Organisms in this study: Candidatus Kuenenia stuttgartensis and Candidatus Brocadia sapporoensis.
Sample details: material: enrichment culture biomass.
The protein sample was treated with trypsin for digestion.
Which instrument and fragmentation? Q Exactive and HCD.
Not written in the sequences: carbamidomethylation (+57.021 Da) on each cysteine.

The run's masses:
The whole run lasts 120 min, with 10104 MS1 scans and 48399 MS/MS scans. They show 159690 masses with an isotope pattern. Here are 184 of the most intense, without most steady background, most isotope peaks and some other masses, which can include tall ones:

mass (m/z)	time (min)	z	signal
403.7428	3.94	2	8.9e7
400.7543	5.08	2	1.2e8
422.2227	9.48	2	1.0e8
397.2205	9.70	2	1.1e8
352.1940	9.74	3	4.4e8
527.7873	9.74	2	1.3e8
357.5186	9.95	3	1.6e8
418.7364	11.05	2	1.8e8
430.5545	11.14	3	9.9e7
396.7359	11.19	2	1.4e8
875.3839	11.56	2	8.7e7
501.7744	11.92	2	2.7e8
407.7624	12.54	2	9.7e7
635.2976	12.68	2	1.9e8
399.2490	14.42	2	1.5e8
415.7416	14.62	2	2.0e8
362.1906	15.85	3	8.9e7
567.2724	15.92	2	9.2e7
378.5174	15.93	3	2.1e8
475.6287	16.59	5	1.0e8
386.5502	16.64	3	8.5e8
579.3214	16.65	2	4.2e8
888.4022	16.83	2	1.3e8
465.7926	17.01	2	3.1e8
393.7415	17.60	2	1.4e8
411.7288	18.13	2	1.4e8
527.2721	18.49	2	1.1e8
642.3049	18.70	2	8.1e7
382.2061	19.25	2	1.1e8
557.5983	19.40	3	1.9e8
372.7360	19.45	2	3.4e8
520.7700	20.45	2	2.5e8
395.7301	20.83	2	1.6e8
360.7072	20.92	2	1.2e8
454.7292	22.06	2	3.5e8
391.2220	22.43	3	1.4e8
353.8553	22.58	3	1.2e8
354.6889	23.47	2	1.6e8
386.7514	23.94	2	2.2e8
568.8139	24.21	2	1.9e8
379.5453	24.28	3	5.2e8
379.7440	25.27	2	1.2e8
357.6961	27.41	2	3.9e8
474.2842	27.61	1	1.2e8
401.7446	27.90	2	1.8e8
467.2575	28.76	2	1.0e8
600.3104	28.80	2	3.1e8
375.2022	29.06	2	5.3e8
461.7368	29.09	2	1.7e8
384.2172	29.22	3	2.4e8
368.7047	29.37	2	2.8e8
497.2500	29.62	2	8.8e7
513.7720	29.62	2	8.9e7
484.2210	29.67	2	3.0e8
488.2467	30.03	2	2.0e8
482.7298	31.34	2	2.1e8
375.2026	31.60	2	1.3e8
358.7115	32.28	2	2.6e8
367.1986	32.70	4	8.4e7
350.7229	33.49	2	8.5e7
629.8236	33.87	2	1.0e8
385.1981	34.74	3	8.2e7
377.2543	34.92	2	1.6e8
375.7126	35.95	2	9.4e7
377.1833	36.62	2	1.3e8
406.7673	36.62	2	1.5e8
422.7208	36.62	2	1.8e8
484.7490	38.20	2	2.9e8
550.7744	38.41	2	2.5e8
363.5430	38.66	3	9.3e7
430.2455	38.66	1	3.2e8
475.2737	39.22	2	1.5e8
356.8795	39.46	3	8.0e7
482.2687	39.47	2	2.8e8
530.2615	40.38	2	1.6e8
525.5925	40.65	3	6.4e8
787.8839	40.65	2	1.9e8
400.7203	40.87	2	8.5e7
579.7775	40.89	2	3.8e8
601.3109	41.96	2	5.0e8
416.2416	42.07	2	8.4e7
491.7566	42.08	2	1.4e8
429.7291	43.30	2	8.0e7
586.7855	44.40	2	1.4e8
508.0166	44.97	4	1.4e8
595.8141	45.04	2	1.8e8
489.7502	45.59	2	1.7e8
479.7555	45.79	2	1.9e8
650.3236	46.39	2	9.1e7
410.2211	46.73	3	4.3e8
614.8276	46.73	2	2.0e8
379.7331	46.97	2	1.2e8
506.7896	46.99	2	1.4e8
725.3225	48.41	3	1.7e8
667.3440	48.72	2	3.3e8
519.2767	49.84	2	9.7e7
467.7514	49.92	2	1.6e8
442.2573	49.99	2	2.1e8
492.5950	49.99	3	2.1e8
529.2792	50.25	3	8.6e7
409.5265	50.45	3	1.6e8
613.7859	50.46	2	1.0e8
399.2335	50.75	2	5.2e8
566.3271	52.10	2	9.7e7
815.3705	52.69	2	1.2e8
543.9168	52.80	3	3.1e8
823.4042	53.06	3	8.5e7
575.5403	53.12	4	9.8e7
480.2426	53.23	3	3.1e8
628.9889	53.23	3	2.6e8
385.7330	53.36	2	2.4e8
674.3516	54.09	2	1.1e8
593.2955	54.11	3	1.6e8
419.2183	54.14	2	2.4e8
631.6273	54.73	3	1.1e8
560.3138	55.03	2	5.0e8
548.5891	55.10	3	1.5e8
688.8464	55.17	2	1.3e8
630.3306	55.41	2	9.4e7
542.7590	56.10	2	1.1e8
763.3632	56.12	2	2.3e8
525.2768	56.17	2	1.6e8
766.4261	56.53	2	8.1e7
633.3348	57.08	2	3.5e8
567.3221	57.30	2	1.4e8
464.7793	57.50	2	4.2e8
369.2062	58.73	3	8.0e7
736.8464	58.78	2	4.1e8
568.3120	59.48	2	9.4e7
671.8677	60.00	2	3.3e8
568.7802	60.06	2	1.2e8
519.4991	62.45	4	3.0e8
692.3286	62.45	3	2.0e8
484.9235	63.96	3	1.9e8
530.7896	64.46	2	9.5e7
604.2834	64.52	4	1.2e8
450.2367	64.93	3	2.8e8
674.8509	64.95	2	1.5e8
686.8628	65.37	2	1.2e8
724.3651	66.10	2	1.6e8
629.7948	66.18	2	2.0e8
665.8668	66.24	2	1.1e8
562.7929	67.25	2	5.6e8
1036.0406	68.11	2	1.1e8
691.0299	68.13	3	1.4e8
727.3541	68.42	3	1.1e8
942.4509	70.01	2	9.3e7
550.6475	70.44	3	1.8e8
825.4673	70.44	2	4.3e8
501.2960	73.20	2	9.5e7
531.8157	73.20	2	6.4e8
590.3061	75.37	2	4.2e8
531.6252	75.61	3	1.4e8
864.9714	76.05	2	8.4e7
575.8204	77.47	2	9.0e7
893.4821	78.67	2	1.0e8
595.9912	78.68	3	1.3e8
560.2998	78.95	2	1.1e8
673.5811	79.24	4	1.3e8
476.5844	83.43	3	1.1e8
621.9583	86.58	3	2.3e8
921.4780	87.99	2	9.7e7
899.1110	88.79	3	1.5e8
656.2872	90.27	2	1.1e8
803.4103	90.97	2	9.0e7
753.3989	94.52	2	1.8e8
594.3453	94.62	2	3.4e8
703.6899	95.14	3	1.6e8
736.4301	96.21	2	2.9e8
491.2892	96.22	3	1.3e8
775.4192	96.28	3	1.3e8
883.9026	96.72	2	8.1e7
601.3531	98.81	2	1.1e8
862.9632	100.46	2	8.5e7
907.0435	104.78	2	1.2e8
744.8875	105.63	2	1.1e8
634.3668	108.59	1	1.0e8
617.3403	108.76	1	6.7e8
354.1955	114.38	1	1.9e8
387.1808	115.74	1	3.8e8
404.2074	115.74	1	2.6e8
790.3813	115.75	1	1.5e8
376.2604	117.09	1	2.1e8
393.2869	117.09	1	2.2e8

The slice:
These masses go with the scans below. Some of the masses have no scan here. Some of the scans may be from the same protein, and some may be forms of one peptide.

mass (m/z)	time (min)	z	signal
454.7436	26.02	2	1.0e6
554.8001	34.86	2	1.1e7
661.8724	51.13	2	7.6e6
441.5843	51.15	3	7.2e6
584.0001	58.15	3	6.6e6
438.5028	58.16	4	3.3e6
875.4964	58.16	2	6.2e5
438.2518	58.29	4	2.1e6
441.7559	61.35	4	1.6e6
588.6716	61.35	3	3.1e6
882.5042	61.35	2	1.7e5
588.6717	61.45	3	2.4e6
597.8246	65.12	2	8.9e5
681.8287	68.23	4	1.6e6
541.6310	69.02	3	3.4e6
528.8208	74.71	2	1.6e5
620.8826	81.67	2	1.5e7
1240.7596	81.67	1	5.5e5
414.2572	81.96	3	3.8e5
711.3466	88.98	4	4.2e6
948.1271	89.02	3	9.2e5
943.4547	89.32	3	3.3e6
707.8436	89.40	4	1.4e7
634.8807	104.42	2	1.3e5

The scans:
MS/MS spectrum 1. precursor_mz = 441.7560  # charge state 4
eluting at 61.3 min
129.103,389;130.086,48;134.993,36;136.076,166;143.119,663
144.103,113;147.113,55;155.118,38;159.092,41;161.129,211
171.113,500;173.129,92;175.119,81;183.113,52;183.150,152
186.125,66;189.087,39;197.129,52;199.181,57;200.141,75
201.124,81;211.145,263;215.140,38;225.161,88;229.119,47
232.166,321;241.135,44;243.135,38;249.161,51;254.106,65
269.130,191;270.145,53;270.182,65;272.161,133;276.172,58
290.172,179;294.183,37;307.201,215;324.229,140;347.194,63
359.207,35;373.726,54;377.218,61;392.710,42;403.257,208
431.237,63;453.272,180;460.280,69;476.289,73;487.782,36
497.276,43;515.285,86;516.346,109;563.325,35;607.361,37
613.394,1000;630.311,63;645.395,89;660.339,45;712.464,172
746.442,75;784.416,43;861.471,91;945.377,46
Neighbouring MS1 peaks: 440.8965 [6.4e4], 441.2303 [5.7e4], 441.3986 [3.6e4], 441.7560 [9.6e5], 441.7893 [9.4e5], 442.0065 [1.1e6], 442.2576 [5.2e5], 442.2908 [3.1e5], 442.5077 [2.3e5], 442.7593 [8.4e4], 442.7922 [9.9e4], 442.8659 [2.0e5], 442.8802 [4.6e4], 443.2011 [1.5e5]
Peak annotations: nothing assigned
Best candidate: not identified

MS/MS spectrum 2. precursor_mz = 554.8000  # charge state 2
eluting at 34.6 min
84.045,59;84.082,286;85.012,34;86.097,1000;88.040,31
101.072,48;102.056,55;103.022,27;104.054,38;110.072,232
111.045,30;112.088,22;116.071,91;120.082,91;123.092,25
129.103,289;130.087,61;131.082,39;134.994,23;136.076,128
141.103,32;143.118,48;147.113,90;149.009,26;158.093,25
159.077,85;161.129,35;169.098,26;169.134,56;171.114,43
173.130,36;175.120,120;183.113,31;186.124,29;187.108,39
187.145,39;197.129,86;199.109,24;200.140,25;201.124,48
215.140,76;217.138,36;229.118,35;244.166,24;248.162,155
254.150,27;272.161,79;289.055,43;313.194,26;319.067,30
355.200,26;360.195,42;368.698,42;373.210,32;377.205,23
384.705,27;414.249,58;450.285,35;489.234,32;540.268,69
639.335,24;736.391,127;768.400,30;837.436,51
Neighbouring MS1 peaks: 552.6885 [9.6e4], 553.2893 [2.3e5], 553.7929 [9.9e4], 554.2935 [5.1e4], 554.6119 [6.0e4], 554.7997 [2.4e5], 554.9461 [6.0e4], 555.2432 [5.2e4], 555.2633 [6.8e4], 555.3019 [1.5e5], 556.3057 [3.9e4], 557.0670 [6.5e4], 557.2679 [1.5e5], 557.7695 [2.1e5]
Peak annotations:
| m/z | ion |
|---|---|
| 147.11 | y1 +K |
| 248.16 | y2 +T |
| 736.39 | y7 |
| 368.70 | y7^2 |
| 837.44 | y8 +T |
| 215.14 | b2 +TI |
| 272.16 | b3 +G |
| 373.21 | b4 +T |
| 129.10 | y1-H2O |
| 130.09 | y1-NH3 |
| 197.13 | b2-H2O |
| 254.15 | b3-H2O |
| 355.20 | b4-H2O |
| 187.15 | a2 |
| 244.17 | a3 |
| 131.08 | int. GT-CO |
| 143.12 | int. IG-CO |
| 159.08 | int. GT |
| 171.11 | int. IG |
| 186.12 | int. KG |
| 84.05 | Imm-E-H2O |
| 84.08 | Imm-K-NH3 |
| 86.10 | Imm-L/I |
| 102.06 | Imm-E |
Best candidate: TIGTESSKGTK, probability 55%

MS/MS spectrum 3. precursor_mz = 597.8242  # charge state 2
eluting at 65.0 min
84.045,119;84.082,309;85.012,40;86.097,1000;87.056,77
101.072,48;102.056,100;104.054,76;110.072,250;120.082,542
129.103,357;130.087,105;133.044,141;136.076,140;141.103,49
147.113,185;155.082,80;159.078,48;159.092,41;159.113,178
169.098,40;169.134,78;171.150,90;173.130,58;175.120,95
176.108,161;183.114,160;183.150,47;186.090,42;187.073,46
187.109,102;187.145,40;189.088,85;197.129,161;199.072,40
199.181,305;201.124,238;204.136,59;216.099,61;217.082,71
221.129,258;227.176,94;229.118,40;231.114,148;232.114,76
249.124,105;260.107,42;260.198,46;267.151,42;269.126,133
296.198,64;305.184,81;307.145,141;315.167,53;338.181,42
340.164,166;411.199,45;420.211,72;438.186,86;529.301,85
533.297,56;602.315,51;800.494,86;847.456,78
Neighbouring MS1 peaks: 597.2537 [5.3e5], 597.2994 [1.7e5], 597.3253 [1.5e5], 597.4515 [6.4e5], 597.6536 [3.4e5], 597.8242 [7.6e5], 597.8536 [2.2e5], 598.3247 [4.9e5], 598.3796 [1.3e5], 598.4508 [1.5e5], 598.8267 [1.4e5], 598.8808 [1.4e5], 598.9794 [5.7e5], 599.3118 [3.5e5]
Peak annotations:
| m/z | ion |
|---|---|
| 147.11 | y1 +K |
| 204.14 | y2 +G |
| 305.18 | y3 +T |
| 420.21 | y4 +D |
| 533.30 | y5 +I |
| 267.15 | y5^2 |
| 847.46 | y8 +SNI |
| 249.12 | b2 +FT |
| 129.10 | y1-H2O |
| 130.09 | y1-NH3 |
| 187.11 | y2-NH3 |
| 231.11 | b2-H2O |
| 221.13 | a2 |
| 315.17 | int. SNI |
| 84.08 | Imm-K-NH3 |
| 86.10 | Imm-L/I |
| 87.06 | Imm-N |
| 120.08 | Imm-F |
Best candidate: FTVSNIIDTGK, probability 99%

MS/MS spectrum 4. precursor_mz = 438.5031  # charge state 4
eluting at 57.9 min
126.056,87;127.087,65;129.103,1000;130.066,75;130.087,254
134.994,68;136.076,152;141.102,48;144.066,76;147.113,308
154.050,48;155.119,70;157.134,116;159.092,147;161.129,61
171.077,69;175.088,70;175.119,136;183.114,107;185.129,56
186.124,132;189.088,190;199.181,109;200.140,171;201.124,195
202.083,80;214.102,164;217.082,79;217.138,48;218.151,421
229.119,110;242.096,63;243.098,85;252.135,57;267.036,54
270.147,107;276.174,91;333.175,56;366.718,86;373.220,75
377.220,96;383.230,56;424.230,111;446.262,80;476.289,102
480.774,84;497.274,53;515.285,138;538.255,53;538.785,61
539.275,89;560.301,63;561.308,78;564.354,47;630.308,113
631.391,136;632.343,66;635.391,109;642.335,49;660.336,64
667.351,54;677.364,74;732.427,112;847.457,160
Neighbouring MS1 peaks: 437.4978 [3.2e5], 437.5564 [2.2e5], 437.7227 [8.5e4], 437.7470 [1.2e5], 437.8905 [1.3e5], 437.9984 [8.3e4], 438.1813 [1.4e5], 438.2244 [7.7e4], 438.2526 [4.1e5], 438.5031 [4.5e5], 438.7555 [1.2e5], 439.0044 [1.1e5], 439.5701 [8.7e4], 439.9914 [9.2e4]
Peak annotations:
| m/z | ion |
|---|---|
| 147.11 | y1 +K |
| 218.15 | y2 +A |
| 333.18 | y3 +D |
| 446.26 | y4 +I |
| 732.43 | y7 +TGK |
| 366.72 | y7^2 |
| 847.46 | y8 +D |
| 424.23 | y8^2 |
| 480.77 | y9^2 +I |
| 276.17 | b2 +KF |
| 377.22 | b3 +T |
| 476.29 | b4 +V |
| 677.36 | b6 +SN |
| 129.10 | y1-H2O |
| 130.09 | y1-NH3 |
| 200.14 | y2-H2O |
| 201.12 | y2-NH3 |
| 660.34 | b6-NH3 |
Best candidate: KFTVSNIIDTGKIDAK picked at isotope +1, probability 99%

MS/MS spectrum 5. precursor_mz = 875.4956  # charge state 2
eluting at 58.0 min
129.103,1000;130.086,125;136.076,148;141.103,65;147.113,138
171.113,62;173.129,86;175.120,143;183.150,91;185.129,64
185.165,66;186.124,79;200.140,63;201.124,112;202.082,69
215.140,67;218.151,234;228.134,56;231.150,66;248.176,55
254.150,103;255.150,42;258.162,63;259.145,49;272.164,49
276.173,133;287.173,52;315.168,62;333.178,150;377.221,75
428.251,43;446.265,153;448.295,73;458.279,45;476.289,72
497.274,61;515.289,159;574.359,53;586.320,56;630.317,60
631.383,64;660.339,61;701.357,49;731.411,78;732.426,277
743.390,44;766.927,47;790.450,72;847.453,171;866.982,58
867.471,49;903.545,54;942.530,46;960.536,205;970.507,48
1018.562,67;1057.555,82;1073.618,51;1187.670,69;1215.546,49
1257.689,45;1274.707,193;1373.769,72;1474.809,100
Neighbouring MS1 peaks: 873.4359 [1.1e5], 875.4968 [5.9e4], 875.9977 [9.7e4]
Peak annotations:
| m/z | ion |
|---|---|
| 147.11 | y1 +K |
| 218.15 | y2 +A |
| 333.18 | y3 +D |
| 446.27 | y4 +I |
| 574.36 | y5 +K |
| 631.38 | y6 +G |
| 732.43 | y7 +T |
| 847.45 | y8 +D |
| 960.54 | y9 +I |
| 1073.62 | y10 +I |
| 1187.67 | y11 +N |
| 1274.71 | y12 +S |
| 1373.77 | y13 +V |
| 1474.81 | y14 +T |
| 276.17 | b2 +KF |
| 377.22 | b3 +T |
| 476.29 | b4 +V |
| 790.45 | b7 +SNI |
| 903.55 | b8 +I |
| 1018.56 | b9 +D |
| 766.93 | b14^2 |
| 129.10 | y1-H2O |
| 130.09 | y1-NH3 |
| 200.14 | y2-H2O |
| 201.12 | y2-NH3 |
| 315.17 | y3-H2O |
| 428.25 | y4-H2O |
| 942.53 | y9-H2O |
| 1257.69 | y12-NH3 |
| 258.16 | b2-H2O |
| 259.15 | b2-NH3 |
| 458.28 | b4-H2O |
| 660.34 | b6-NH3 |
| 248.18 | a2 |
| 448.30 | a4 |
| 866.98 | prec-NH3^2 |
| 186.12 | int. GK |
| 202.08 | int. SN |
| 228.13 | int. NI |
| 287.17 | int. TGK |
Best candidate: KFTVSNIIDTGKIDAK, probability 99%

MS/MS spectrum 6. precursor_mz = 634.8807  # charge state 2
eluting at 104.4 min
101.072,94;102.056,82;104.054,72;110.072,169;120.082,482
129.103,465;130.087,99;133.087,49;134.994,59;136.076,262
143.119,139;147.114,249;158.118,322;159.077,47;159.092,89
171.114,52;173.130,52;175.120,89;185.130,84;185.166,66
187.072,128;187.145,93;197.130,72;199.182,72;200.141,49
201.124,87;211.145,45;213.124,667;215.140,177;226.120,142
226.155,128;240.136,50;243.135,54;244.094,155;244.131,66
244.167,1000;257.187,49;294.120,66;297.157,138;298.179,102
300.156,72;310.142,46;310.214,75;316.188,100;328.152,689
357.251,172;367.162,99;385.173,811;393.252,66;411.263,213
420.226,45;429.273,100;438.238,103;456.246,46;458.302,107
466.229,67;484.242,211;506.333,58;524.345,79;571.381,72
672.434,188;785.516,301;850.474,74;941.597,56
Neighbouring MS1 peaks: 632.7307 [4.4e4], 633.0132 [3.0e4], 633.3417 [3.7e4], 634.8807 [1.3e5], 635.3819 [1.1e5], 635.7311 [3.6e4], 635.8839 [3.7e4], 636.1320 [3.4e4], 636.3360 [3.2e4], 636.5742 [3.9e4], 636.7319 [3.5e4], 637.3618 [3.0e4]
Peak annotations:
| m/z | ion |
|---|---|
| 147.11 | y1 +K |
| 244.17 | y2 +P |
| 357.25 | y3 +L |
| 458.30 | y4 +T |
| 571.38 | y5 +L |
| 672.43 | y6 +T |
| 785.52 | y7 +L |
| 213.12 | b2 +[+27.9949]-LA |
| 328.15 | b3 +D |
| 385.17 | b4 +G |
| 484.24 | b5 +V |
| 129.10 | y1-H2O |
| 130.09 | y1-NH3 |
| 226.16 | y2-H2O |
| 310.14 | b3-H2O |
| 367.16 | b4-H2O |
| 466.23 | b5-H2O |
| 185.13 | a2 |
| 300.16 | a3 |
| 456.25 | a5 |
| 159.08 | int. AD-CO |
| 187.07 | int. AD |
| 187.15 | int. LT-CO |
| 197.13 | int. LT-H2O |
| 211.15 | int. LP |
| 215.14 | int. LT |
| 244.09 | int. ADG |
| 298.18 | int. TLT-H2O |
| 316.19 | int. TLT |
| 429.27 | int. LTLT |
Best candidate: [+27.9949]-LADGVLTLTLPK, probability 90%

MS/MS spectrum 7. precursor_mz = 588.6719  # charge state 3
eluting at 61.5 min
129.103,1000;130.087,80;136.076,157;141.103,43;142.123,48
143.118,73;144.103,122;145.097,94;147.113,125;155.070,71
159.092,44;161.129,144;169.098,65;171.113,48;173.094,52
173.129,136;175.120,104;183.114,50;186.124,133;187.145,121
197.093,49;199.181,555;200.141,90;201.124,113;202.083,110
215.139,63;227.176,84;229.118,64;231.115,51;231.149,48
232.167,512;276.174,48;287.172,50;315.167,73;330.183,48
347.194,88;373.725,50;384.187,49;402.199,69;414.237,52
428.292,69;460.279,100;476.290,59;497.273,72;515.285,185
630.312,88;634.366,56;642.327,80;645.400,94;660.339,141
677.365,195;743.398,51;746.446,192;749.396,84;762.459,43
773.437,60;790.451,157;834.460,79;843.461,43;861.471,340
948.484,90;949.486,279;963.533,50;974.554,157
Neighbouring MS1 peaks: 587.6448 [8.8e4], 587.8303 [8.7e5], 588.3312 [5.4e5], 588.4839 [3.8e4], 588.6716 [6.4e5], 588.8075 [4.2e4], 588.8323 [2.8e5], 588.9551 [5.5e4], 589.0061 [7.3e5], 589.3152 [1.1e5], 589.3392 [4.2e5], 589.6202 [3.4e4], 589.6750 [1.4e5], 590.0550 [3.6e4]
Peak annotations: nothing assigned
Best candidate: no reliable match

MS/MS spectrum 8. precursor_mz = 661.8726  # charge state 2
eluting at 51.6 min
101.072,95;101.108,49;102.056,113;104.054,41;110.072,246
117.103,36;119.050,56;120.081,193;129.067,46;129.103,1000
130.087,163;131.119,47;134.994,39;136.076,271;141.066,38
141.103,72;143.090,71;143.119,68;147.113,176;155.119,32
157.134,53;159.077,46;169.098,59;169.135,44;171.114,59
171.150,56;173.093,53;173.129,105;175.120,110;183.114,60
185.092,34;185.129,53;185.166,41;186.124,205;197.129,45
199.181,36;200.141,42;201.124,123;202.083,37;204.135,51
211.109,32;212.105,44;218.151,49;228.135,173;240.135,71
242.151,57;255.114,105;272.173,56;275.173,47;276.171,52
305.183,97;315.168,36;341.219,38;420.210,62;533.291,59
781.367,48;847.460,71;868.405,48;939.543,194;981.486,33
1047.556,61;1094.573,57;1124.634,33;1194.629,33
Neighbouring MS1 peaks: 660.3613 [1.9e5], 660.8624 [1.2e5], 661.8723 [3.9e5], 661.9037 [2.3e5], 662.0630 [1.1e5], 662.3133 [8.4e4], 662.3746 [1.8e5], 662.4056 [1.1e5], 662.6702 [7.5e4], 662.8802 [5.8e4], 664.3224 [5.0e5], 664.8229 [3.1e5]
Compared with scan 3, this peptide measures about 128.10 Da heavier. The peaks in common include scan 3's y1, y2, y3, y4, y5 and y8.
Peak annotations:
| m/z | ion |
|---|---|
| 147.11 | y1 +K |
| 204.14 | y2 +G |
| 305.18 | y3 +T |
| 420.21 | y4 +D |
| 533.29 | y5 +I |
| 847.46 | y8 +SNI |
| 1047.56 | y10 +TV |
| 1194.63 | y11 +F |
| 276.17 | b2 +KF |
| 129.10 | y1-H2O |
| 130.09 | y1-NH3 |
| 186.12 | y2-H2O |
| 101.11 | a1 |
| 120.08 | Imm-F |
Best candidate: KFTVSNIIDTGK, probability 99%

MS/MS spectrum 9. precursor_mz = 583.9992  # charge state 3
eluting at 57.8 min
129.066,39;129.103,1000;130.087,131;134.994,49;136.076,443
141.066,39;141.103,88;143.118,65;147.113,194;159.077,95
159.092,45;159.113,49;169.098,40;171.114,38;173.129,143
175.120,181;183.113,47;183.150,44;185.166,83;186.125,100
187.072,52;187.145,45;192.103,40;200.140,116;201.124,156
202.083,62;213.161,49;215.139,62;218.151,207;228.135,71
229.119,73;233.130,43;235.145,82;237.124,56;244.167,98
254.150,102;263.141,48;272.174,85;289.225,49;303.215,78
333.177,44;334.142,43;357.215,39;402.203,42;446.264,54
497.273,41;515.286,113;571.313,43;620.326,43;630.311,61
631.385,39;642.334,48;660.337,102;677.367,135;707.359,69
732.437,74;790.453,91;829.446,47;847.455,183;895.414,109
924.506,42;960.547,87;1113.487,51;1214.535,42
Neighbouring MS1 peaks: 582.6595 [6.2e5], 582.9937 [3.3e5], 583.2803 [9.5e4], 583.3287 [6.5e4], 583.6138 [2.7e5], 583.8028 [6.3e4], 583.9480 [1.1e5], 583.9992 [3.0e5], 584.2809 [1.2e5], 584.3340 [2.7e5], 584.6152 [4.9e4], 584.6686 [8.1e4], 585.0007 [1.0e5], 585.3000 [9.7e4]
Same neutral mass as scan 5, in a different charge state and at about the same time. Shared peaks include that scan's y1, y2, y3, y4, y6, y7, y8 and y9.
Peak annotations:
| m/z | ion |
|---|---|
| 147.11 | y1 +K |
| 218.15 | y2 +A |
| 333.18 | y3 +D |
| 446.26 | y4 +I |
| 631.39 | y6 +GK |
| 732.44 | y7 +T |
| 847.46 | y8 +D |
| 960.55 | y9 +I |
| 677.37 | b6 |
| 790.45 | b7 +I |
| 129.10 | y1-H2O |
| 130.09 | y1-NH3 |
| 200.14 | y2-H2O |
| 201.12 | y2-NH3 |
| 829.45 | y8-H2O |
| 660.34 | b6-NH3 |
| 357.22 | int. KID |
| 402.20 | int. TVSN |
Best candidate: KFTVSNIIDTGKIDAK, probability 99%

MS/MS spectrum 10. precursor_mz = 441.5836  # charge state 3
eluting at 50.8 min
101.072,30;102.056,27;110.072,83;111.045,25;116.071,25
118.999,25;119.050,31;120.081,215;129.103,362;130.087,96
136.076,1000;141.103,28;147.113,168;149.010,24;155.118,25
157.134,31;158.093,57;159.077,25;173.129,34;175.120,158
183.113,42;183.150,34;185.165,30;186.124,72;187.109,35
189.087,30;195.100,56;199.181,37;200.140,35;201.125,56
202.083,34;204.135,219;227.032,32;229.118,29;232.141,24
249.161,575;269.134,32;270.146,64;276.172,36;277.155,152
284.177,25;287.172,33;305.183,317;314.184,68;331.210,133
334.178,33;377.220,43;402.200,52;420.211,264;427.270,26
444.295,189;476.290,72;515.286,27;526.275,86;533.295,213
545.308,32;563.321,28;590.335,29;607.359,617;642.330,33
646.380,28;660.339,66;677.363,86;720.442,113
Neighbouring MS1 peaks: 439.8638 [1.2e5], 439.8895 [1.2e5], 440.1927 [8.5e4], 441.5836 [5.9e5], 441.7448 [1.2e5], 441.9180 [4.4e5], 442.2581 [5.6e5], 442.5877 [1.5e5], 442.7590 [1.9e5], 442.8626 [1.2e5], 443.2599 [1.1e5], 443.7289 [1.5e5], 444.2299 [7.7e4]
The same neutral mass as scan 8, in a different charge state. Shared peaks include that scan's b2, y1, y2, y3, y4 and y5.
Peak annotations:
| m/z | ion |
|---|---|
| 147.11 | y1 +K |
| 204.14 | y2 +G |
| 305.18 | y3 +T |
| 420.21 | y4 +D |
| 533.30 | y5 +I |
| 646.38 | y6 +I |
| 276.17 | b2 +KF |
| 377.22 | b3 +T |
| 476.29 | b4 +V |
| 563.32 | b5 +S |
| 677.36 | b6 +N |
| 129.10 | y1-H2O |
| 130.09 | y1-NH3 |
| 186.12 | y2-H2O |
| 187.11 | y2-NH3 |
| 287.17 | y3-H2O |
| 402.20 | y4-H2O |
| 515.29 | y5-H2O |
| 545.31 | b5-H2O |
| 660.34 | b6-NH3 |
| 120.08 | Imm-F |
Best candidate: KFTVSNIIDTGK, probability 99%

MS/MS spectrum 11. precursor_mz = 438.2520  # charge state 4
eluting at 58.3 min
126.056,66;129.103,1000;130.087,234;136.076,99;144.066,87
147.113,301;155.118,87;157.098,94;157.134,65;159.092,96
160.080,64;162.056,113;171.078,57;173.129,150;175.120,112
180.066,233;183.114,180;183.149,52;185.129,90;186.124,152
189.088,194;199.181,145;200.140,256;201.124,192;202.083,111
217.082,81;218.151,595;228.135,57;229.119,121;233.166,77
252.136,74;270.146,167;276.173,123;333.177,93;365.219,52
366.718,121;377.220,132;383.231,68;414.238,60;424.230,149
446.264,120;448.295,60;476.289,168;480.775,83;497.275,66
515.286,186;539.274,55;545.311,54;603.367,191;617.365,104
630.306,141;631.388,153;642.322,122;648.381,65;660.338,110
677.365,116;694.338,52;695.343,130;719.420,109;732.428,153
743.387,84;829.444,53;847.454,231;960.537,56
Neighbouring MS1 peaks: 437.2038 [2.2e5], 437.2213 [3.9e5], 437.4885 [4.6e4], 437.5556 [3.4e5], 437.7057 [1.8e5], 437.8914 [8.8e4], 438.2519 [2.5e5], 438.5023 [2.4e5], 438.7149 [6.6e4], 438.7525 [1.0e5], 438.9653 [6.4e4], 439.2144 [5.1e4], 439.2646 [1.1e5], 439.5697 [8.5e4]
The same neutral mass as scan 5, at another charge and at about the same time. Shared peaks include that scan's b4, y1, y2, y3, y4, y7, y8 and y9.
Peak annotations:
| m/z | ion |
|---|---|
| 147.11 | y1 +K |
| 218.15 | y2 +A |
| 333.18 | y3 +D |
| 446.26 | y4 +I |
| 732.43 | y7 +TGK |
| 366.72 | y7^2 |
| 847.45 | y8 +D |
| 424.23 | y8^2 |
| 960.54 | y9 +I |
| 480.78 | y9^2 |
| 276.17 | b2 +KF |
| 377.22 | b3 +T |
| 476.29 | b4 +V |
| 677.37 | b6 +SN |
| 129.10 | y1-H2O |
| 130.09 | y1-NH3 |
| 200.14 | y2-H2O |
| 201.12 | y2-NH3 |
| 829.44 | y8-H2O |
| 545.31 | b5-H2O |
| 660.34 | b6-NH3 |
| 448.30 | a4 |
| 414.24 | int. VSNI |
Best candidate: KFTVSNIIDTGKIDAK, probability 99%

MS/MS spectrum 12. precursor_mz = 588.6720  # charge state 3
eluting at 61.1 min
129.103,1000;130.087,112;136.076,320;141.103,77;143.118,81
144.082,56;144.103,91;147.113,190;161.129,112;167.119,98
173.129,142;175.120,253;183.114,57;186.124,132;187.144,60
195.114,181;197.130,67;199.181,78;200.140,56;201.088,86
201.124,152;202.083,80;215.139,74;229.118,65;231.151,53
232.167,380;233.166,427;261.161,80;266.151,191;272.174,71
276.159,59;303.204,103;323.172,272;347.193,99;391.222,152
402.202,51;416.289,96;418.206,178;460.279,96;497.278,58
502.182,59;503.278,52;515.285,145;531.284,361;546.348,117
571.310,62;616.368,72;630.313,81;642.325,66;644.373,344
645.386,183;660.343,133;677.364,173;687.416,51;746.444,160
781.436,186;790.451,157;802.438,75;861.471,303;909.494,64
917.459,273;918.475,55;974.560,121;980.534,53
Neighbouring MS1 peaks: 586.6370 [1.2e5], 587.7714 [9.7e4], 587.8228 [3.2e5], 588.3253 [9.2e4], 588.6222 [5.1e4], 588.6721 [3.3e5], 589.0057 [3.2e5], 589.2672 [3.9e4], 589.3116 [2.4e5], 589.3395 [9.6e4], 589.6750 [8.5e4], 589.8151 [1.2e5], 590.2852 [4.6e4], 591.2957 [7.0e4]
Peak annotations: nothing assigned
Best candidate: no confident match

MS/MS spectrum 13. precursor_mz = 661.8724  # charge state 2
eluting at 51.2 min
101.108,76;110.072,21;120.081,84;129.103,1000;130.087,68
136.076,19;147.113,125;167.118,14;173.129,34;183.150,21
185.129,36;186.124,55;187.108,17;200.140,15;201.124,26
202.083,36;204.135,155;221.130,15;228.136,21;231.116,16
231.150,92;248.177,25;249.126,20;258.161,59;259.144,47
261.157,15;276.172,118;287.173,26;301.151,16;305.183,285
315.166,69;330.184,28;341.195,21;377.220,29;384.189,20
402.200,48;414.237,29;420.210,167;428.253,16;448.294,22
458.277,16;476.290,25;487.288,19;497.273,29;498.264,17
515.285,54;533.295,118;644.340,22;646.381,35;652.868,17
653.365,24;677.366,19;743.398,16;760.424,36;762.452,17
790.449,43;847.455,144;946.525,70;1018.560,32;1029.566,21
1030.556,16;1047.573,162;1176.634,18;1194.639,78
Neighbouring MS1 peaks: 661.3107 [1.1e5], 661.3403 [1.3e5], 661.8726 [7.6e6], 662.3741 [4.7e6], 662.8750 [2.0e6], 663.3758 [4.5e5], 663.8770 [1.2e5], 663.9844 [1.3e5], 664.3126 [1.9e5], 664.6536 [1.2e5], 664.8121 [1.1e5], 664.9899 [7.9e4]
Same precursor as scan 8 and at about the same time. Shared peaks include that scan's y1, y2, y3, y4, y5, y8, y10 and y11.
Peak annotations:
| m/z | ion |
|---|---|
| 147.11 | y1 +K |
| 204.14 | y2 +G |
| 305.18 | y3 +T |
| 420.21 | y4 +D |
| 533.30 | y5 +I |
| 646.38 | y6 +I |
| 760.42 | y7 +N |
| 847.46 | y8 +S |
| 946.53 | y9 +V |
| 1047.57 | y10 +T |
| 1194.64 | y11 +F |
| 276.17 | b2 +KF |
| 377.22 | b3 +T |
| 476.29 | b4 +V |
| 677.37 | b6 +SN |
| 790.45 | b7 +I |
| 1018.56 | b9 +ID |
| 1176.63 | b11 +TG |
| 129.10 | y1-H2O |
| 130.09 | y1-NH3 |
| 186.12 | y2-H2O |
| 187.11 | y2-NH3 |
| 287.17 | y3-H2O |
| 402.20 | y4-H2O |
| 515.29 | y5-H2O |
| 743.40 | y7-NH3 |
| 1029.57 | y10-H2O |
| 1030.56 | y10-NH3 |
| 258.16 | b2-H2O |
| 259.14 | b2-NH3 |
| 458.28 | b4-H2O |
| 330.18 | b6-H2O^2 |
| 101.11 | a1 |
| 248.18 | a2 |
| 448.29 | a4 |
| 762.45 | a7 |
| 652.87 | prec-H2O^2 |
| 653.37 | prec-NH3^2 |
| 173.13 | int. TV-CO |
| 200.14 | int. NI-CO |
| 201.12 | int. TV |
| 202.08 | int. SN |
| 221.13 | int. FT-CO |
| 228.14 | int. NI |
| 231.12 | int. FT-H2O |
| 249.13 | int. FT |
| 301.15 | int. VSN |
| 315.17 | int. SNI |
| 414.24 | int. VSNI |
| 428.25 | int. SNII |
| 120.08 | Imm-F |
Best candidate: KFTVSNIIDTGK, probability 99%

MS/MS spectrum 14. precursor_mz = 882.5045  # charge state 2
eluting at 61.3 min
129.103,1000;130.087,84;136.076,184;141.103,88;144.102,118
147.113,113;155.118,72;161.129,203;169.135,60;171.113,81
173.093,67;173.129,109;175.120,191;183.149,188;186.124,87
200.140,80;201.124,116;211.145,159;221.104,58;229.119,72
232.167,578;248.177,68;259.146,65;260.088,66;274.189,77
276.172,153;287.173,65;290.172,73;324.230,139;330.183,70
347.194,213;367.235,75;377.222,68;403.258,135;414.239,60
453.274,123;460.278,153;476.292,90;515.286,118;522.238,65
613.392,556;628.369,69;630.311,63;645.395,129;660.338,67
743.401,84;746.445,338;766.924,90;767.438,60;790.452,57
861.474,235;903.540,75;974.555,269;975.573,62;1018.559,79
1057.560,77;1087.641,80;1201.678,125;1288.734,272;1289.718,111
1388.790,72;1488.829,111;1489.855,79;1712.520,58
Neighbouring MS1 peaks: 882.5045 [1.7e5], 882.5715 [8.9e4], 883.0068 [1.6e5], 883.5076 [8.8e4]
Peak annotations: nothing assigned
Best candidate: no peptide assigned

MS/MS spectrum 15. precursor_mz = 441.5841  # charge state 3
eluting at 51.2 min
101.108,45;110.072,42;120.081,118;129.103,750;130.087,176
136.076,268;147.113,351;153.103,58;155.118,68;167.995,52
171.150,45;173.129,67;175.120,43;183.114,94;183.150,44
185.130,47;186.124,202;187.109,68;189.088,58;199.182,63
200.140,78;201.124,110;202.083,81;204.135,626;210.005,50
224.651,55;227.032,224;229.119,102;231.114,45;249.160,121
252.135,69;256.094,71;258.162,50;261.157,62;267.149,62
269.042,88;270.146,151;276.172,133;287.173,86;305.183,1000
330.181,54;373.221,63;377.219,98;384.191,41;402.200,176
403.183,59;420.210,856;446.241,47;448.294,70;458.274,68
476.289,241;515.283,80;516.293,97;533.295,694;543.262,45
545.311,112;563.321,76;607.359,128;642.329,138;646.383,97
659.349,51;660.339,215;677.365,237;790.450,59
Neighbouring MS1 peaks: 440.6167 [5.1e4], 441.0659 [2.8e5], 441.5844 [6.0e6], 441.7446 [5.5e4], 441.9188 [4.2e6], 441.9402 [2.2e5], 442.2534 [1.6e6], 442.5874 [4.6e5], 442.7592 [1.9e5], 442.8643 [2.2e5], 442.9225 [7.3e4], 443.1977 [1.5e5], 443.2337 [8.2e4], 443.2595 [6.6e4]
Same neutral mass as scan 8, in a different charge state and at about the same time. Recurring here: scan 8's b2, y1, y2, y3, y4 and y5.
Peak annotations:
| m/z | ion |
|---|---|
| 147.11 | y1 +K |
| 204.14 | y2 +G |
| 305.18 | y3 +T |
| 420.21 | y4 +D |
| 533.30 | y5 +I |
| 267.15 | y5^2 |
| 646.38 | y6 +I |
| 276.17 | b2 +KF |
| 377.22 | b3 +T |
| 476.29 | b4 +V |
| 563.32 | b5 +S |
| 677.37 | b6 +N |
| 790.45 | b7 +I |
| 129.10 | y1-H2O |
| 130.09 | y1-NH3 |
| 186.12 | y2-H2O |
| 187.11 | y2-NH3 |
| 287.17 | y3-H2O |
| 402.20 | y4-H2O |
| 403.18 | y4-NH3 |
| 515.28 | y5-H2O |
| 258.16 | b2-H2O |
| 458.27 | b4-H2O |
| 545.31 | b5-H2O |
| 659.35 | b6-H2O |
| 660.34 | b6-NH3 |
| 330.18 | b6-H2O^2 |
| 101.11 | a1 |
| 448.29 | a4 |
| 173.13 | int. TV-CO |
| 183.11 | int. TV-H2O |
| 201.12 | int. TV |
| 202.08 | int. SN |
| 229.12 | int. ID |
| 120.08 | Imm-F |
Best candidate: KFTVSNIIDTGK, probability 99%

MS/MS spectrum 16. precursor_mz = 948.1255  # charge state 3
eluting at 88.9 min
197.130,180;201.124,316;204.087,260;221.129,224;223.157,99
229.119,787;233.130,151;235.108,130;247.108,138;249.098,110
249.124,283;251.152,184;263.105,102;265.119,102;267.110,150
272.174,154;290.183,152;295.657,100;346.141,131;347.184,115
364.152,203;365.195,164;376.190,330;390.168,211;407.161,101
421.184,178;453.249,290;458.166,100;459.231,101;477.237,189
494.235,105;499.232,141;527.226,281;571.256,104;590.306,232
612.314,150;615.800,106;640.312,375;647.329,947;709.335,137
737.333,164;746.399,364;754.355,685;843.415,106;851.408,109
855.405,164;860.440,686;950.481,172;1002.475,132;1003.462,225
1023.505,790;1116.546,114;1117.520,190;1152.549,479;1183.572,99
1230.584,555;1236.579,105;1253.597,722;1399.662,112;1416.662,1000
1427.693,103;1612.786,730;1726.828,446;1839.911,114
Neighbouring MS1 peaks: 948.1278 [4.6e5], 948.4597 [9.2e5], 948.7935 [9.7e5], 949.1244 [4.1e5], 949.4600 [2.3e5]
Peak annotations:
| m/z | ion |
|---|---|
| 290.18 | y2 +TR[+14.0157] |
| 453.25 | y3 +Y |
| 590.31 | y4 +H |
| 295.66 | y4^2 |
| 647.33 | y5 +G |
| 746.40 | y6 +V |
| 860.44 | y7 +N |
| 1023.51 | y8 +Y |
| 1152.55 | y9 +E |
| 1253.60 | y10 +T |
| 1416.66 | y11 +Y |
| 1612.79 | y13 +PV |
| 1726.83 | y14 +N |
| 1839.91 | y15 +L |
| 1183.57 | y19^2 |
| 229.12 | b2 +ID |
| 376.19 | b3 +F |
| 477.24 | b4 +T |
| 1003.46 | b8 |
| 1116.55 | b9 +L |
| 1230.58 | b10 +N |
| 615.80 | b10^2 |
| 272.17 | y2-H2O |
| 843.42 | y7-NH3 |
| 1236.58 | y10-NH3 |
| 855.41 | y14-NH3^2 |
| 459.23 | b4-H2O |
| 201.12 | a2 |
| 197.13 | int. PV |
| 221.13 | int. FT-CO |
| 223.16 | int. HL-CO |
| 235.11 | int. DF-CO |
| 247.11 | int. YT-H2O |
| 249.10 | int. EH-H2O |
| 249.12 | int. FT |
| 251.15 | int. HL |
| 263.11 | int. DF |
| 265.12 | int. YT |
| 267.11 | int. EH |
| 346.14 | int. DFT-H2O |
| 364.15 | int. DFT |
| 365.20 | int. HLN |
| 390.17 | int. PYE |
| 407.16 | int. EYN |
| 494.24 | int. EHLN |
| 527.23 | int. PYEH |
| 640.31 | int. PYEHL |
| 754.36 | int. PYEHLN |
Best candidate: IDFTPYEHLNPVYTEYNVGHYTR[+14.0157], probability 90%

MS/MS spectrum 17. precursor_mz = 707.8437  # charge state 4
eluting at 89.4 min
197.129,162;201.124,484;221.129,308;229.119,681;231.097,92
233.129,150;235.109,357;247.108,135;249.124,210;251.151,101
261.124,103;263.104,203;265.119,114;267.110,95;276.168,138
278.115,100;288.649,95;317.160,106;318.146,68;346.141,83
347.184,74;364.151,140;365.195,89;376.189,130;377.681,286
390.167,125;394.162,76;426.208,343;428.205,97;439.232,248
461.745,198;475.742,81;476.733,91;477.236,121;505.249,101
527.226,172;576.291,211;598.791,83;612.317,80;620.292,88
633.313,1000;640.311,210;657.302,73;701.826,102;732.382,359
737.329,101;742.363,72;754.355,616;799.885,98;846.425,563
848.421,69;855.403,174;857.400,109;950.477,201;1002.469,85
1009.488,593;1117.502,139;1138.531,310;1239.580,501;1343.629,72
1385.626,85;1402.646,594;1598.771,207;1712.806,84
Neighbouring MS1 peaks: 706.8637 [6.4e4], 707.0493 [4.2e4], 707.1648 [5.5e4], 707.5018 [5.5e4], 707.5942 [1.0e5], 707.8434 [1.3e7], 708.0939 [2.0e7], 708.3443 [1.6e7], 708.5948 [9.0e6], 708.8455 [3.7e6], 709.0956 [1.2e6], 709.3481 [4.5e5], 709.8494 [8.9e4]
Compared with scan 16, the neutral mass is about 14.01 Da lighter. The peaks in common include that scan's b2, b3 and b4. Moved by the same mass, divided by the ion's charge: scan 16's y2 to 276.17, y3 to 439.23, y4 to 576.29, y4^2 to 288.65, y5 to 633.31.
Peak annotations:
| m/z | ion |
|---|---|
| 276.17 | y2 +TR |
| 439.23 | y3 +Y |
| 576.29 | y4 +H |
| 288.65 | y4^2 |
| 633.31 | y5 +G |
| 317.16 | y5^2 |
| 732.38 | y6 +V |
| 846.43 | y7 +N |
| 1009.49 | y8 +Y |
| 505.25 | y8^2 |
| 1138.53 | y9 +E |
| 1239.58 | y10 +T |
| 620.29 | y10^2 |
| 1402.65 | y11 +Y |
| 701.83 | y11^2 |
| 1598.77 | y13 +PV |
| 799.89 | y13^2 |
| 1712.81 | y14 +N |
| 229.12 | b2 +ID |
| 376.19 | b3 +F |
| 477.24 | b4 +T |
| 1385.63 | y11-NH3 |
| 201.12 | a2 |
| 197.13 | int. PV |
| 221.13 | int. FT-CO |
| 231.10 | int. TE |
| 233.13 | int. PY-CO |
| 235.11 | int. DF-CO |
| 247.11 | int. YT-H2O |
| 249.12 | int. FT |
| 251.15 | int. HL |
| 261.12 | int. PY |
| 263.10 | int. DF |
| 265.12 | int. YT |
| 267.11 | int. EH |
| 278.12 | int. YN |
| 346.14 | int. DFT-H2O |
| 364.15 | int. DFT |
| 365.20 | int. HLN |
| 390.17 | int. PYE |
| 394.16 | int. YTE |
| 527.23 | int. PYEH |
| 640.31 | int. PYEHL |
| 754.36 | int. PYEHLN |
Best candidate: IDFTPYEHLNPVYTEYNVGHYTR, probability 99%

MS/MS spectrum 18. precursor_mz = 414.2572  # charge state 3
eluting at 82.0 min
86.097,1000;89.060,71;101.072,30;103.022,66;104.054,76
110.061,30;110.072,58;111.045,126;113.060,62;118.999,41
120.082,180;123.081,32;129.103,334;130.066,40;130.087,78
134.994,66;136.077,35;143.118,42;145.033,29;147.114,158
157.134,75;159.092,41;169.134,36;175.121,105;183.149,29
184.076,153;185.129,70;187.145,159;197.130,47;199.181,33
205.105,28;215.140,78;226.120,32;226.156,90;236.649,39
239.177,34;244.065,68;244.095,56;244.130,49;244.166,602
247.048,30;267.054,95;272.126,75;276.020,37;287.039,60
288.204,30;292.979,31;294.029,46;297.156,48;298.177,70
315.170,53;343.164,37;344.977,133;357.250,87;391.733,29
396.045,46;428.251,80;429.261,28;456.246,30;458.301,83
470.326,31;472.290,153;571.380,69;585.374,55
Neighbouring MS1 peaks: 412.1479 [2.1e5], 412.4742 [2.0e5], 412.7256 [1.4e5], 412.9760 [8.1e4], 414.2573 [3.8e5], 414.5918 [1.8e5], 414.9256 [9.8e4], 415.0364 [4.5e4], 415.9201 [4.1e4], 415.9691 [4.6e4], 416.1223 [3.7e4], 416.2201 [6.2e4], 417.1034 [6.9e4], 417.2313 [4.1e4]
Relative to scan 6, this peptide measures about 28.00 Da lighter. The peaks in common include that scan's y1, y2, y3, y4 and y5. Shifted by that mass: that scan's b2 to 185.13, b5 to 456.25.
Peak annotations:
| m/z | ion |
|---|---|
| 147.11 | y1 +K |
| 244.17 | y2 +P |
| 357.25 | y3 +L |
| 458.30 | y4 +T |
| 571.38 | y5 +L |
| 185.13 | b2 +LA |
| 456.25 | b5 +DGV |
| 129.10 | y1-H2O |
| 130.09 | y1-NH3 |
| 226.16 | y2-H2O |
| 157.13 | a2 |
| 428.25 | a5 |
| 244.10 | int. ADG |
| 272.13 | int. DGV |
| 343.16 | int. ADGV |
| 86.10 | Imm-L/I |
Best candidate: LADGVLTLTLPK, probability 99%

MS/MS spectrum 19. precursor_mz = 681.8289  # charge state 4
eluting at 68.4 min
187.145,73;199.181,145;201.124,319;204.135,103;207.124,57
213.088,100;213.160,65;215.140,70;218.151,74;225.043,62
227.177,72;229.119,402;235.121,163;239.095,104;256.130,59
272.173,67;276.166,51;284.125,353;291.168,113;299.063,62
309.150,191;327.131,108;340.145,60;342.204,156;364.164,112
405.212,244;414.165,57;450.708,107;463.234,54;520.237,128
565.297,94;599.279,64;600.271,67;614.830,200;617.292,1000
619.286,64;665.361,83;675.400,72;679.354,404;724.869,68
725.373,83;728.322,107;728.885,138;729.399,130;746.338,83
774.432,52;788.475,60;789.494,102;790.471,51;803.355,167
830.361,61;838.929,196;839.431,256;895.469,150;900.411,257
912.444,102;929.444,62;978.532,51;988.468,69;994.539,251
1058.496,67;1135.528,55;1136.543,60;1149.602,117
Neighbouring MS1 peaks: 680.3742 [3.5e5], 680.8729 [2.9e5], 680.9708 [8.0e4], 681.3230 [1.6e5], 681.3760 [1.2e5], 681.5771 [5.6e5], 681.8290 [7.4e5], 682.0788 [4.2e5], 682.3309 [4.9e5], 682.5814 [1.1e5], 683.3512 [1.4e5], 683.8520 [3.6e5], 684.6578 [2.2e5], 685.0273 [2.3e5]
Peak annotations: nothing assigned
Best candidate: no confident match

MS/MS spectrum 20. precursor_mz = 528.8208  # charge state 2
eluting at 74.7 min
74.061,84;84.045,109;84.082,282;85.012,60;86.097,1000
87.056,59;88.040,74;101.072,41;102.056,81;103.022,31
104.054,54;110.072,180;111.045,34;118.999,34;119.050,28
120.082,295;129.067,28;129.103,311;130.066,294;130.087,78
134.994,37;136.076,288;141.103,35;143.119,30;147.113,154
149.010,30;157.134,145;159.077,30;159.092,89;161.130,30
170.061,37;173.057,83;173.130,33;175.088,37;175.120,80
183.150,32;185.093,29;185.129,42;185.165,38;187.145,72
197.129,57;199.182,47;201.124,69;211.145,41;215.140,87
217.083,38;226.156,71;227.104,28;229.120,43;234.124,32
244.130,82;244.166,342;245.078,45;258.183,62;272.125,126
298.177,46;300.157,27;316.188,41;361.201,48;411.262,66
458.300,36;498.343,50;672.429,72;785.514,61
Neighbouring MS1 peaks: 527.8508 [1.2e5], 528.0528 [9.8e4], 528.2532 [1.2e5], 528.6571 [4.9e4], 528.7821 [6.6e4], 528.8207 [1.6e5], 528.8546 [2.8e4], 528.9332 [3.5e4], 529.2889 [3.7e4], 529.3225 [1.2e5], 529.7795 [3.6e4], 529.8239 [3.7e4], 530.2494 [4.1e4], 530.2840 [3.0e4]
Compared with scan 18, the neutral mass is about 184.12 Da lighter. Shared peaks include that scan's y1, y2 and y4. Moved by the same mass: scan 18's b5 to 272.13 (b3 here).
Peak annotations:
| m/z | ion |
|---|---|
| 147.11 | y1 +K |
| 244.17 | y2 +P |
| 458.30 | y4 +TL |
| 672.43 | y6 +TL |
| 785.51 | y7 +L |
| 173.06 | b2 +DG |
| 272.13 | b3 +V |
| 129.10 | y1-H2O |
| 130.09 | y1-NH3 |
| 226.16 | y2-H2O |
| 88.04 | a1 |
| 244.13 | a3 |
| 298.18 | int. TLT-H2O |
| 316.19 | int. TLT |
| 74.06 | Imm-T |
| 84.08 | Imm-K-NH3 |
| 86.10 | Imm-L/I |
Best candidate: DGVLTLTLPK, probability 99%

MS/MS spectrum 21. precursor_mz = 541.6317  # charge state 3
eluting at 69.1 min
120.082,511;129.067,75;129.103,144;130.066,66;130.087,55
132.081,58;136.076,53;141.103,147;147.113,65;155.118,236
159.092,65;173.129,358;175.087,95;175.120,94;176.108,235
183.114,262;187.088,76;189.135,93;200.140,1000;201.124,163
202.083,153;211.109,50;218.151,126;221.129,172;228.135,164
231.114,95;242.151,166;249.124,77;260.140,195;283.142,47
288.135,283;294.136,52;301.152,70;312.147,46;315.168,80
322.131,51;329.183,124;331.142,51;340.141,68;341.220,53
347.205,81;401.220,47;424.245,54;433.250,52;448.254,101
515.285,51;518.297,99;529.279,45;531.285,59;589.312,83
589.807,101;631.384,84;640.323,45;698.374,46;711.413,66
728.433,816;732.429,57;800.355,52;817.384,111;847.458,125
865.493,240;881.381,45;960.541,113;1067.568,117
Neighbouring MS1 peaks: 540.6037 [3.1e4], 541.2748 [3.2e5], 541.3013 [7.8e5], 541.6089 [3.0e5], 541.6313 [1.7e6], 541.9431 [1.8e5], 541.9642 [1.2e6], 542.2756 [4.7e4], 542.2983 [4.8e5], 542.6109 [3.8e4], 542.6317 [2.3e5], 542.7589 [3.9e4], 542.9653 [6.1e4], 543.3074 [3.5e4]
Peak annotations:
| m/z | ion |
|---|---|
| 147.11 | y1 +K |
| 218.15 | y2 +A |
| 631.38 | y6 |
| 732.43 | y7 +T |
| 847.46 | y8 +D |
| 960.54 | y9 +I |
| 249.12 | b2 +FT |
| 589.31 | b11^2 |
| 129.10 | y1-H2O |
| 130.09 | y1-NH3 |
| 200.14 | y2-H2O |
| 201.12 | y2-NH3 |
| 315.17 | y3-H2O |
| 231.11 | b2-H2O |
| 221.13 | a2 |
| 120.08 | Imm-F |
Best candidate: FTVSN[+0.9840]IIDTGKIDAK, probability 45%; else FTVSNIIDTGKIDAK picked at isotope +1, probability 40%
Either deamidation, or the instrument picked a heavier isotope.

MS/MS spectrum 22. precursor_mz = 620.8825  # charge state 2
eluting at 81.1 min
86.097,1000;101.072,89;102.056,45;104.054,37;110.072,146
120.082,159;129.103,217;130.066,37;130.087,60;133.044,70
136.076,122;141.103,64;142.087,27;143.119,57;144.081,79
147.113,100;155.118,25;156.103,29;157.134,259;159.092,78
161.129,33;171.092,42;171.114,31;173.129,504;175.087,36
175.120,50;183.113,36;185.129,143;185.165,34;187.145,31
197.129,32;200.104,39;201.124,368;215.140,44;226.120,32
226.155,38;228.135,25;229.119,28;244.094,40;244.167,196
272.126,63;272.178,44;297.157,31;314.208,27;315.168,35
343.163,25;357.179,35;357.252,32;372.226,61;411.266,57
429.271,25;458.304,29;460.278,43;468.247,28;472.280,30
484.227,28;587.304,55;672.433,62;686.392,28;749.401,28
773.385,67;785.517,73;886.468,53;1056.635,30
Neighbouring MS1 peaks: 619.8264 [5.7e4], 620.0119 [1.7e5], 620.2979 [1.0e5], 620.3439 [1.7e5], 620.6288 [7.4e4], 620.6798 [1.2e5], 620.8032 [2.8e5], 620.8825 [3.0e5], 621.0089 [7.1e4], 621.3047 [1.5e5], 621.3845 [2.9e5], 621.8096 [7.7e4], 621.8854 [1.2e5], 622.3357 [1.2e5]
The same neutral mass as scan 18, at another charge. Recurring here: that scan's b2, y1, y2, y3 and y4.
Peak annotations:
| m/z | ion |
|---|---|
| 147.11 | y1 +K |
| 244.17 | y2 +P |
| 357.25 | y3 +L |
| 458.30 | y4 +T |
| 672.43 | y6 +TL |
| 785.52 | y7 +L |
| 1056.64 | y10 +DGV |
| 185.13 | b2 +LA |
| 357.18 | b4 +DG |
| 129.10 | y1-H2O |
| 130.09 | y1-NH3 |
| 226.16 | y2-H2O |
| 157.13 | a2 |
| 244.09 | int. ADG |
| 272.13 | int. DGV |
| 314.21 | int. VLT |
| 343.16 | int. ADGV |
| 429.27 | int. LTLT |
| 86.10 | Imm-L/I |
Best candidate: LADGVLTLTLPK, probability 99%

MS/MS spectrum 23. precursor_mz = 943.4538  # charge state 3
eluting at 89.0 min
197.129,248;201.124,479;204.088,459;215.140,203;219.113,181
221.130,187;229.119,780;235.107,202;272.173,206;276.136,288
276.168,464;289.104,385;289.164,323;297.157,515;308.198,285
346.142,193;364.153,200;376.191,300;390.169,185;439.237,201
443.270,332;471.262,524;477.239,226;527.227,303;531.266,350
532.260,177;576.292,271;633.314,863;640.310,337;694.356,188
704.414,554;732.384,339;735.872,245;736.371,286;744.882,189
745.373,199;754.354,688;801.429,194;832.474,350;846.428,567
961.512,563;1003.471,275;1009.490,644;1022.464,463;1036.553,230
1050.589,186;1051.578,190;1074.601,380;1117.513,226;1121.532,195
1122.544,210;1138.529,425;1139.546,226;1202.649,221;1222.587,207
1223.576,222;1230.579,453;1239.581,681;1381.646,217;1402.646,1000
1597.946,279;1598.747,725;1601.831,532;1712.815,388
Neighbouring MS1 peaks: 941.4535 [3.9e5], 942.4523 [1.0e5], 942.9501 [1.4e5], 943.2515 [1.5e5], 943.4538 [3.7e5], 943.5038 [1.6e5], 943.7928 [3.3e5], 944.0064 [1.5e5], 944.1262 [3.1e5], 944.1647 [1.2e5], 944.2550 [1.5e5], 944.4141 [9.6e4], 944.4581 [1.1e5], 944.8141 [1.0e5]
The same neutral mass as scan 17, in a different charge state and at about the same time. Shared peaks include that scan's y5, y6, y7, y8, y9, y10, y11 and y14.
Peak annotations:
| m/z | ion |
|---|---|
| 276.17 | y2 +TR |
| 439.24 | y3 +Y |
| 576.29 | y4 +H |
| 633.31 | y5 +G |
| 732.38 | y6 +V |
| 846.43 | y7 +N |
| 1009.49 | y8 +Y |
| 1138.53 | y9 +E |
| 1239.58 | y10 +T |
| 1402.65 | y11 +Y |
| 1712.82 | y14 +NPV |
| 229.12 | b2 +ID |
| 376.19 | b3 +F |
| 477.24 | b4 +T |
| 1230.58 | b10 |
| 201.12 | a2 |
| 197.13 | int. PV |
| 346.14 | int. DFT-H2O |
| 364.15 | int. DFT |
| 390.17 | int. PYE |
| 527.23 | int. PYEH |
| 640.31 | int. PYEHL |
| 754.35 | int. PYEHLN |
Best candidate: IDFTPYEHLNPVYTEYNVGHYTR, probability 99%

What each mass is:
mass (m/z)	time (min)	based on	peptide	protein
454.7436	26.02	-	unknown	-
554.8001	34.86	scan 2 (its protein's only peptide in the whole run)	TIGTESSKGTK (uncertain)	NADH-quinone oxidoreductase subunit F (A0A1V6LZA1), if the peptide is right (rests on one peptide)
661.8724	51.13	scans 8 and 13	KFTVSNIIDTGK	SHSP domain-containing protein (Q1Q418)
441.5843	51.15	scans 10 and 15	KFTVSNIIDTGK	SHSP domain-containing protein (Q1Q418)
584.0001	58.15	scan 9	KFTVSNIIDTGKIDAK	SHSP domain-containing protein (Q1Q418)
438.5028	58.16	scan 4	KFTVSNIIDTGKIDAK picked at isotope +1	SHSP domain-containing protein (Q1Q418)
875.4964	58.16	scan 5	KFTVSNIIDTGKIDAK	SHSP domain-containing protein (Q1Q418)
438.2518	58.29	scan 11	KFTVSNIIDTGKIDAK	SHSP domain-containing protein (Q1Q418)
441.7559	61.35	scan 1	unknown	-
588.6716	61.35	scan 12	unknown	-
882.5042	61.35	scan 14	unknown	-
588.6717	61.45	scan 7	unknown	-
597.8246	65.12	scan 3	FTVSNIIDTGK	SHSP domain-containing protein (Q1Q418)
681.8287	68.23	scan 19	unknown	-
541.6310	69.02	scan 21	FTVSN[+0.9840]IIDTGKIDAK (uncertain)	SHSP domain-containing protein (Q1Q418)
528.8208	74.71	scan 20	DGVLTLTLPK	SHSP domain-containing protein (Q1Q418)
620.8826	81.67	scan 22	LADGVLTLTLPK	SHSP domain-containing protein (Q1Q418)
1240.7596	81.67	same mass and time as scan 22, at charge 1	LADGVLTLTLPK	SHSP domain-containing protein (Q1Q418)
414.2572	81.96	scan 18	LADGVLTLTLPK	SHSP domain-containing protein (Q1Q418)
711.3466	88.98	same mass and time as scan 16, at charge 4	IDFTPYEHLNPVYTEYNVGHYTR[+14.0157]	SHSP domain-containing protein (Q1Q418)
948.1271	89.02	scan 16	IDFTPYEHLNPVYTEYNVGHYTR[+14.0157]	SHSP domain-containing protein (Q1Q418)
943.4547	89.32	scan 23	IDFTPYEHLNPVYTEYNVGHYTR	SHSP domain-containing protein (Q1Q418)
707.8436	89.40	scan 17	IDFTPYEHLNPVYTEYNVGHYTR	SHSP domain-containing protein (Q1Q418)
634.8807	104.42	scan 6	[+27.9949]-LADGVLTLTLPK	SHSP domain-containing protein (Q1Q418)

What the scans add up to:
- Scans 3, 4, 5, 6, 8, 9, 10, 11, 13, 15, 16, 17, 18, 20, 21, 22 and 23: 7 peptides of SHSP domain-containing protein (KsCSTR_24870, Q1Q418, Kuenenia stuttgartiensis). These scans cover residues 74-124 of its 136 residues.